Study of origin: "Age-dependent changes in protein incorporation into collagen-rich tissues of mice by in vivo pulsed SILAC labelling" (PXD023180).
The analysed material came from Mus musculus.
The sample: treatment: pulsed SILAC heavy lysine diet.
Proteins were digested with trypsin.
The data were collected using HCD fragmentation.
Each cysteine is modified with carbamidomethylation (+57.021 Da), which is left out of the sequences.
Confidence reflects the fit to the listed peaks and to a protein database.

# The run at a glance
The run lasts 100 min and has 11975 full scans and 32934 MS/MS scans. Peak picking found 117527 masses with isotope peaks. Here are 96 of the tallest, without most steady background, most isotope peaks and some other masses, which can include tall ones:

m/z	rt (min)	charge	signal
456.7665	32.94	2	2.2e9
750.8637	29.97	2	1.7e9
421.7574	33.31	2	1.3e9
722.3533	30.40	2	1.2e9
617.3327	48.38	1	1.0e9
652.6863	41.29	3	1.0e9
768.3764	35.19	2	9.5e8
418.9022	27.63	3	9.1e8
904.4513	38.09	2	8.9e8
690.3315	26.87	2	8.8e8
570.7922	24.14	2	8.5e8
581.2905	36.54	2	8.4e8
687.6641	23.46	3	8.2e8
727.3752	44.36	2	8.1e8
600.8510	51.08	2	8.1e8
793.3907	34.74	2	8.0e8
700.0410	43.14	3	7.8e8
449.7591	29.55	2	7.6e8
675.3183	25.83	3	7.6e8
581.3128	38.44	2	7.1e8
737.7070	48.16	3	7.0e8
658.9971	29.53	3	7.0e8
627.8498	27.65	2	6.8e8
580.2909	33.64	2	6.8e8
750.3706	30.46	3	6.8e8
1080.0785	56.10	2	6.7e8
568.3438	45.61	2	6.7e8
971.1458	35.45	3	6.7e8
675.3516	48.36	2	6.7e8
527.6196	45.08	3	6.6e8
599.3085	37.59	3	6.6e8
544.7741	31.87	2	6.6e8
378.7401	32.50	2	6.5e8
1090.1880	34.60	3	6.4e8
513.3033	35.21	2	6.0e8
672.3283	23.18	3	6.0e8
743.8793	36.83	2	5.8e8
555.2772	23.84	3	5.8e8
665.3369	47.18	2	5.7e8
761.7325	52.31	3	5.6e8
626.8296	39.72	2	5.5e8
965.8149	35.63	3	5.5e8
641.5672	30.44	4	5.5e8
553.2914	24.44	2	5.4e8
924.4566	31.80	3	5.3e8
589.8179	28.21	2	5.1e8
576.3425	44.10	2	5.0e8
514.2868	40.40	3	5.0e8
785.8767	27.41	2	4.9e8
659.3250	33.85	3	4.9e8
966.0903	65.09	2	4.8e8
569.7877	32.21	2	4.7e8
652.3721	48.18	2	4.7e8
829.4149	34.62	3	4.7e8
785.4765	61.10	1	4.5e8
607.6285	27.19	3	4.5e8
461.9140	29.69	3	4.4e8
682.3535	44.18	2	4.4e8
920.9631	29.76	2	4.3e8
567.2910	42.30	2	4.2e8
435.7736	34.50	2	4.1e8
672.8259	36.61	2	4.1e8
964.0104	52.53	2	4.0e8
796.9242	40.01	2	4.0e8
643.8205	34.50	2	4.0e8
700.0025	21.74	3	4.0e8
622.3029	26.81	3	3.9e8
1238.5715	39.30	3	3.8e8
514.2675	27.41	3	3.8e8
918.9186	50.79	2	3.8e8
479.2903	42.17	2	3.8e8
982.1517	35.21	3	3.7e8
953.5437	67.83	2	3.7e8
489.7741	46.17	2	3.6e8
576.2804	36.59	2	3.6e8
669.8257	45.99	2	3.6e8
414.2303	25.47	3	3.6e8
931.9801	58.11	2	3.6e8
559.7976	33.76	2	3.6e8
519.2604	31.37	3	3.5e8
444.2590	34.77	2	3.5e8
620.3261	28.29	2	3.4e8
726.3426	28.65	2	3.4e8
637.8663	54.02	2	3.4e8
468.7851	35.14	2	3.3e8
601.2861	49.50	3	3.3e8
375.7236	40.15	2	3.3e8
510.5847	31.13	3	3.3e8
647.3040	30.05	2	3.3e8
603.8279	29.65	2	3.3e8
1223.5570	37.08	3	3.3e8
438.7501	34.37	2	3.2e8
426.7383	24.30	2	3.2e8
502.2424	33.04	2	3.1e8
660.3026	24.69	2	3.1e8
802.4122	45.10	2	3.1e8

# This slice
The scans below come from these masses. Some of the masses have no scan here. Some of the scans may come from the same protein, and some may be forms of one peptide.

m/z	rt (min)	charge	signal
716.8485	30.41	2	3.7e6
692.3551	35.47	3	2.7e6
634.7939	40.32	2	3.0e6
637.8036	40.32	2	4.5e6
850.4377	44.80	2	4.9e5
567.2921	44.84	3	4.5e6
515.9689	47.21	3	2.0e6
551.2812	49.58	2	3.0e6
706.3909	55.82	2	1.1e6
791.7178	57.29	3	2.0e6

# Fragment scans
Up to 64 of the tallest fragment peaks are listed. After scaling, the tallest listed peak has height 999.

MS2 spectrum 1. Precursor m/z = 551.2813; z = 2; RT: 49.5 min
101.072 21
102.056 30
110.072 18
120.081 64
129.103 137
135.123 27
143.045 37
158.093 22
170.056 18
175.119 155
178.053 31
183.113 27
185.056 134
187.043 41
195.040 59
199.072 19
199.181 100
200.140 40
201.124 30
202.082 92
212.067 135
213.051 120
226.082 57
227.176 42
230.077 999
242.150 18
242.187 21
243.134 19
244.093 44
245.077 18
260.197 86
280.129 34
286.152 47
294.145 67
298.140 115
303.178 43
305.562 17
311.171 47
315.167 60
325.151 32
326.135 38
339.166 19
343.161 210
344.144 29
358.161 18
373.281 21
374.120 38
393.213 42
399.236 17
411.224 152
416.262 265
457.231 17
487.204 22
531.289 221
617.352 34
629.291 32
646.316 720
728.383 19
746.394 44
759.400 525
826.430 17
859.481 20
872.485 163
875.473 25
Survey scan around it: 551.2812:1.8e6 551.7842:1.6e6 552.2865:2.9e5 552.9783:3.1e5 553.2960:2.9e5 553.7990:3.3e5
Peaks accounted for: y1 +R (175.119), y2 +Q (303.178), y3 +L (416.262), y4 +D (531.289), y5 +D (646.316), y6 +I (759.400), y7 +L (872.485), b2 +DN (230.077), b3 +L (343.161), y1-NH3 (158.093), y2-NH3 (286.152), y3-NH3 (399.236), y5-NH3 (629.291), b2-H2O (212.067), b2-NH3 (213.051), b3-H2O (325.151), b3-NH3 (326.135), a2 (202.082), a3 (315.167), int(LI-CO) (199.181), int(LI) (227.176), int(LQ) (242.150), int(IDD) (344.144), int(LIDD) (457.231), imm Q (101.072)
Best candidate: DNLIDDLQR, probability 99%

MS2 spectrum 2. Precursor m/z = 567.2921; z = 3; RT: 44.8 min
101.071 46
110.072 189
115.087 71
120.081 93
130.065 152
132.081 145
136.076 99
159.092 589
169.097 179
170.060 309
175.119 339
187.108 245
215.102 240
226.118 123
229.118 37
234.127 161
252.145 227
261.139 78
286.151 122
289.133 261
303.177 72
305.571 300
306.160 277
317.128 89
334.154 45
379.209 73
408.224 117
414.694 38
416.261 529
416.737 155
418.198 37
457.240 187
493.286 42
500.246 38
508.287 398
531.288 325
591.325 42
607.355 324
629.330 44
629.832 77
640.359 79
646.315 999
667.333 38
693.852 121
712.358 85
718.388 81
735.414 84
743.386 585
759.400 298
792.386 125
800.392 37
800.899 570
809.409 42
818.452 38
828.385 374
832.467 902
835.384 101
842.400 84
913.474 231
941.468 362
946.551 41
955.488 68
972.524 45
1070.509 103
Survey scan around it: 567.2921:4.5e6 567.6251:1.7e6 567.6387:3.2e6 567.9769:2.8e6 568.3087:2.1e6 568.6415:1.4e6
Relative to scan 1, this peptide measures about 598.31 Da heavier. Recurring here: scan 1's y1, y2, y3, y4, y5 and y6. Shifted by that mass: that scan's b2 to 828.385 (b7 here), b3 to 941.468 (b8 here).
Peaks accounted for: y1 +R (175.119), y2 +Q (303.177), y3 +L (416.261), y4 +D (531.288), y5 +D (646.315), y6 +I (759.400), y10(2+) (629.330), y11(2+) +E (693.852), y12(2+) +V (743.386), y13(2+) +D (800.899), b2 +VD (215.102), b7 (828.385), b7(2+) (414.694), b8 +L (941.468), y2-NH3 (286.151), y13-NH3(2+) (792.386), a2 (187.108), a7 (800.392), a8 (913.474), int(VE) (229.118), int(DVER) (500.246), imm Q (101.071)
Best candidate: VDVERDNLIDDLQR, probability 99%

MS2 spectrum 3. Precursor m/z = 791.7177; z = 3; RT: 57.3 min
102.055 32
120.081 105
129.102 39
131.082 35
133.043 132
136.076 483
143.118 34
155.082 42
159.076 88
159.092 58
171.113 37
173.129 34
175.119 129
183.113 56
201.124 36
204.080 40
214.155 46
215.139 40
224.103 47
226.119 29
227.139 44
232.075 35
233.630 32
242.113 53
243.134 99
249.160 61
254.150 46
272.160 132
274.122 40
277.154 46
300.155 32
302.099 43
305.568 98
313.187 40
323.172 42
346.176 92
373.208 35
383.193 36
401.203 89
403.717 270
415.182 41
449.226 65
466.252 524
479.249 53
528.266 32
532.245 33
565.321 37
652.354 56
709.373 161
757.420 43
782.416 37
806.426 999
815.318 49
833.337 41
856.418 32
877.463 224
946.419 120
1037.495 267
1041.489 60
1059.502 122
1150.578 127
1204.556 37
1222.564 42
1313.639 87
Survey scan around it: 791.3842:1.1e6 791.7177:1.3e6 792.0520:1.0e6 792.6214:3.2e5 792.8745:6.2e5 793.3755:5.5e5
Peaks accounted for: y1 +R (175.119), y4 +PGH (466.252), y4(2+) (233.630), y5 +V (565.321), y6 +S (652.354), y7 +G (709.373), y8 +P (806.426), y8(2+) (403.717), y9 +A (877.463), y10 +C (1037.495), y11 +L (1150.578), y12 +Y (1313.639), b2 +TG (159.076), b3 +L (272.160), b4 +E (401.203), b5 +M (532.245), b8 +GDE (833.337), b9 +L (946.419), b10 +L (1059.502), b11 +Y (1222.564), y4-NH3 (449.226), b3-H2O (254.150), b4-H2O (383.193), b8-H2O (815.318), b10-H2O (1041.489), b11-H2O (1204.556), a2 (131.082), a4 (373.208), int(GL-CO) (143.118), int(PG) (155.082), int(GL) (171.113), int(CA-CO) (204.080), int(LE-CO) (215.139), int(PGS-H2O) (224.103), int(APG) (226.119), int(CA) (232.075), int(PGS) (242.113), int(LE) (243.134), int(LY-CO) (249.160), int(LC) (274.122), int(LY) (277.154), int(GLE) (300.155), int(GDE) (302.099), int(GDEL) (415.182), imm E (102.055), imm C(cam) (133.043), imm Y (136.076)
Best candidate: TGLEMGDELLYLCAPGSVPGHR picked at isotope +1, probability 99%

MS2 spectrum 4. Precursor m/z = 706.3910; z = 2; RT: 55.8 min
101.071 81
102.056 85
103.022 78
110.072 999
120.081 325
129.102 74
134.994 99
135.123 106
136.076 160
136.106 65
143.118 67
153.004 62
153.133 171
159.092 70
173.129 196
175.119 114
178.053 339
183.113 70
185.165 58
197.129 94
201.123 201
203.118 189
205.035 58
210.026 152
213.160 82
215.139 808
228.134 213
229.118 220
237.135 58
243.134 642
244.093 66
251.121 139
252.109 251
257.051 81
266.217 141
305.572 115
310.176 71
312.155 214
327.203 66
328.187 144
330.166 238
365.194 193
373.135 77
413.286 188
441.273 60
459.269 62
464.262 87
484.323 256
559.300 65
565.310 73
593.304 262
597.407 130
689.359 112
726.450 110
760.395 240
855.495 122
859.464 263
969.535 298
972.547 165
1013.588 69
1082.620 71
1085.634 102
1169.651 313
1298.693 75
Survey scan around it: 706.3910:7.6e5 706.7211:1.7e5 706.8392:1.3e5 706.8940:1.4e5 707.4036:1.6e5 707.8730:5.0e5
Peaks accounted for: y1 +K[+6.0201] (153.133), y2 +L (266.217), y3 +F (413.286), y4 +A (484.323), y5 +I (597.407), y6 +E (726.450), y7 +E (855.495), y8 +N (969.535), y9 +L (1082.620), y10 +S (1169.651), y11 +E (1298.693), b2 +IE (243.134), b3 +S (330.166), y1-H2O (135.123), y1-NH3 (136.106), b3-H2O (312.155), a2 (215.139), int(NEE) (373.135), imm E (102.056), imm F (120.081)
Best candidate: IESLNEEIAFLK[+6.0201], probability 99%

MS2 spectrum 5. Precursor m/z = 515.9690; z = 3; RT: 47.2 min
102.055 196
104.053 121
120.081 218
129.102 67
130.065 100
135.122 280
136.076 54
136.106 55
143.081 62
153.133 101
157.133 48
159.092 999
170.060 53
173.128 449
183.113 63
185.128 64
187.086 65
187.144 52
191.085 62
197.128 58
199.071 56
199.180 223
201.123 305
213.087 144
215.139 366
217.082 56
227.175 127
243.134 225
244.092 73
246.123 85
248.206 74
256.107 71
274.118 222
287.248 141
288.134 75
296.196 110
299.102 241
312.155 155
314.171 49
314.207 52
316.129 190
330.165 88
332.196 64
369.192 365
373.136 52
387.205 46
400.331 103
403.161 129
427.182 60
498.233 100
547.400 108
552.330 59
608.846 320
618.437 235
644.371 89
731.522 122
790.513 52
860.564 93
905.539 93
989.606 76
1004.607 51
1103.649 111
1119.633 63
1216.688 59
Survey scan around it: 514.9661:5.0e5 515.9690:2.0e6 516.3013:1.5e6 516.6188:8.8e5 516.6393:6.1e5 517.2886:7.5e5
Compared with scan 4, the neutral mass is about 134.12 Da heavier. Recurring here: that scan's b2, b3 and y1. Moved by the same mass: scan 4's y2 to 400.331 (y3 here), y3 to 547.400 (y4 here), y4 to 618.437 (y5 here), y5 to 731.522 (y6 here), y6 to 860.564 (y7 here).
Peaks accounted for: y1 +K[+6.0201] (153.133), y2 +K[+6.0201] (287.248), y3 +L (400.331), y4 +F (547.400), y5 +A (618.437), y6 +I (731.522), y7 +E (860.564), y8 +E (989.606), y9 +N (1103.649), y9(2+) (552.330), b2 +IE (243.134), b3 +S (330.165), y1-H2O (135.122), y1-NH3 (136.106), b3-H2O (312.155), a2 (215.139), int(EIA) (314.171), int(IAF) (332.196), int(NEE) (373.136), imm E (102.055), imm F (120.081)
Best candidate: IESLNEEIAFLK[+6.0201]K[+6.0201], probability 99%

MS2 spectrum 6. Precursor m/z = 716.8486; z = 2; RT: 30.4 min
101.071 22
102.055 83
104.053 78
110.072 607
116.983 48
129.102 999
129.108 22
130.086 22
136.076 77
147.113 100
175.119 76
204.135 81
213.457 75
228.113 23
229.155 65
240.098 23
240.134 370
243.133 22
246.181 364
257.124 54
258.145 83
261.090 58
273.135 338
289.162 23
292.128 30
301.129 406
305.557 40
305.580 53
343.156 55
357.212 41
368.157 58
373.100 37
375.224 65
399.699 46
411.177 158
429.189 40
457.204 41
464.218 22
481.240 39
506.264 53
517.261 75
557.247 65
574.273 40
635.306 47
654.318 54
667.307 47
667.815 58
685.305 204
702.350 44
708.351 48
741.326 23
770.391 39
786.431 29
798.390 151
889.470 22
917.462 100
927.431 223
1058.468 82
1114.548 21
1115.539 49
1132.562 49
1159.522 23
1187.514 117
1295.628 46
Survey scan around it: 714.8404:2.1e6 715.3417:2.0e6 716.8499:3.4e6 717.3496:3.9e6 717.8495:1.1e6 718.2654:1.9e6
Peaks accounted for: y2 +KV (246.181), y3 +E (375.224), y4 +M (506.264), y5 +E (635.306), y9 (1132.562), y10 +Y (1295.628), b2 +HY (301.129), b3 +Q (429.189), b4 +Q (557.247), b5 +Q (685.305), b5(2+) (343.156), b6 +I (798.390), b6(2+) (399.699), b7 +E (927.431), b7(2+) (464.218), b8 +M (1058.468), b9 +E (1187.514), y2-NH3 (229.155), y3-H2O (357.212), y9-H2O (1114.548), y9-NH3 (1115.539), b3-H2O (411.177), a2 (273.135), a6 (770.391), a9 (1159.522), int(EK-H2O) (240.134), int(IE) (243.133), int(QQ) (257.124), int(EK) (258.145), int(EM) (261.090), int(YQ) (292.128), imm Q (101.071), imm E (102.055), imm M (104.053), imm H (110.072), imm Y (136.076)
Best candidate: HYQQQIEMEKV, probability 99%

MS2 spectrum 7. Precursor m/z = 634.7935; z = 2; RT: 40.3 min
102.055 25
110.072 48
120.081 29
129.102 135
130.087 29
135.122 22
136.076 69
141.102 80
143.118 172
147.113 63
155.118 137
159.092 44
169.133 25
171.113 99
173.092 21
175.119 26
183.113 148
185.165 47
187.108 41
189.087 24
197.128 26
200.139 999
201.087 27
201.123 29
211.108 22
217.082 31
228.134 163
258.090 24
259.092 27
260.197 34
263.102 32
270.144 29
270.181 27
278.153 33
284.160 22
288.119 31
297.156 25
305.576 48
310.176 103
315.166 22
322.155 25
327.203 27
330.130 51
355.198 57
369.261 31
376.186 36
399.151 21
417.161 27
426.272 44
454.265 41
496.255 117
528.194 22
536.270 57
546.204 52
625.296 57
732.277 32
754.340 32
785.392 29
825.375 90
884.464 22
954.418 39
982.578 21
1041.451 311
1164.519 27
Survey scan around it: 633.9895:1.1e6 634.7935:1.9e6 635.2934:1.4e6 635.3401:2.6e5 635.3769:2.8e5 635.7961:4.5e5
Peaks accounted for: y1 +K (147.113), y2 +Y (310.176), y3 +W (496.255), y4 +E (625.296), y5 +E (754.340), y6 +A (825.375), y7 +E (954.418), y8 +S (1041.451), b2 +NI (228.134), b3 +S (315.166), y1-H2O (129.102), y1-NH3 (130.087), b2-NH3 (211.108), b3-H2O (297.156), a2 (200.139), int(EA-CO) (173.092), int(IS-H2O) (183.113), int(SE-CO) (189.087), int(EA) (201.087), int(IS) (201.123), int(SE) (217.082), int(EE) (259.092), int(SEA) (288.119), int(EAE) (330.130), int(SEAE) (417.161), imm E (102.055), imm Y (136.076), imm W (159.092)
Best candidate: NISEAEEWYK, probability 99%

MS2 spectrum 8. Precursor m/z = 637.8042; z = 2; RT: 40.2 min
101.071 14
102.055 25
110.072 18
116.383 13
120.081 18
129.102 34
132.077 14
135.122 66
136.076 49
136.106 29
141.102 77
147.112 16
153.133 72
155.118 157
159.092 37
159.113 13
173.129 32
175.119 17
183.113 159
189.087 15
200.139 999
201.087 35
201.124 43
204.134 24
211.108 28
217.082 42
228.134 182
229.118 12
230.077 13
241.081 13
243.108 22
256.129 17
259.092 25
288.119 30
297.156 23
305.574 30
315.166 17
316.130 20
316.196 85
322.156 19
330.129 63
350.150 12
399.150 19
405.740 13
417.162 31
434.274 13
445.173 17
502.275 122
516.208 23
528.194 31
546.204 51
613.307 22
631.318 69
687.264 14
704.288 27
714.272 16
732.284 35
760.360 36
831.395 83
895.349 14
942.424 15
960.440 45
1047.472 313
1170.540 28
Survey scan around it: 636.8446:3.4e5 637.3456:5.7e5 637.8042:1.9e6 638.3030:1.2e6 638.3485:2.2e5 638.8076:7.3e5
Against scan 7, this peptide measures about 6.02 Da heavier. Shared peaks include that scan's b2 and b3. Shifted by that mass: scan 7's y1 to 153.133, y2 to 316.196, y3 to 502.275, y4 to 631.318, y5 to 760.360.
Peaks accounted for: y1 +K[+6.0201] (153.133), y2 +Y (316.196), y3 +W (502.275), y4 +E (631.318), y5 +E (760.360), y6 +A (831.395), y7 +E (960.440), y8 +S (1047.472), b2 +NI (228.134), b3 +S (315.166), y1-H2O (135.122), y1-NH3 (136.106), y4-H2O (613.307), y7-H2O (942.424), b2-NH3 (211.108), b3-H2O (297.156), a2 (200.139), int(IS-CO) (173.129), int(IS-H2O) (183.113), int(SE-CO) (189.087), int(EA) (201.087), int(IS) (201.124), int(SE) (217.082), int(EE-H2O) (241.081), int(EE) (259.092), int(SEA) (288.119), int(EW) (316.130), int(WY-CO) (322.156), int(EAE) (330.129), int(WY) (350.150), int(SEAE) (417.162), int(EEW) (445.173), int(AEEW) (516.208), imm E (102.055), imm Y (136.076), imm W (159.092)
Best candidate: NISEAEEWYK[+6.0201], probability 99%

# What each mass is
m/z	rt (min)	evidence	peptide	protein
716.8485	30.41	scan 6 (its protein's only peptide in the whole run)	HYQQQIEMEKV	Susd5 (rests on one peptide)
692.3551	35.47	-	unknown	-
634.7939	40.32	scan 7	NISEAEEWYK	Des
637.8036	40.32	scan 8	NISEAEEWYK[+6.0201]	Des
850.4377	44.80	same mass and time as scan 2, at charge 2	VDVERDNLIDDLQR	Des
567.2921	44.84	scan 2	VDVERDNLIDDLQR	Des
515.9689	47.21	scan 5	IESLNEEIAFLK[+6.0201]K[+6.0201]	Des
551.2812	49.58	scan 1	DNLIDDLQR	Des
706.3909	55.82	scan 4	IESLNEEIAFLK[+6.0201]	Des
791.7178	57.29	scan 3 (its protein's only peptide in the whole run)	TGLEMGDELLYLCAPGSVPGHR picked at isotope +1	Susd5 (rests on one peptide)

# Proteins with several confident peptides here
- Scans 1, 2, 4, 5, 7 and 8: 5 peptides of Desmin (Des, P31001). These scans cover residues 175-188, 228-240 and 287-296 of its 469 residues.
- Scans 3 and 6: 2 peptides of Sushi domain containing 5 (Susd5, G3UW60). These scans cover residues 151-172 and 609-619 of its 619 residues.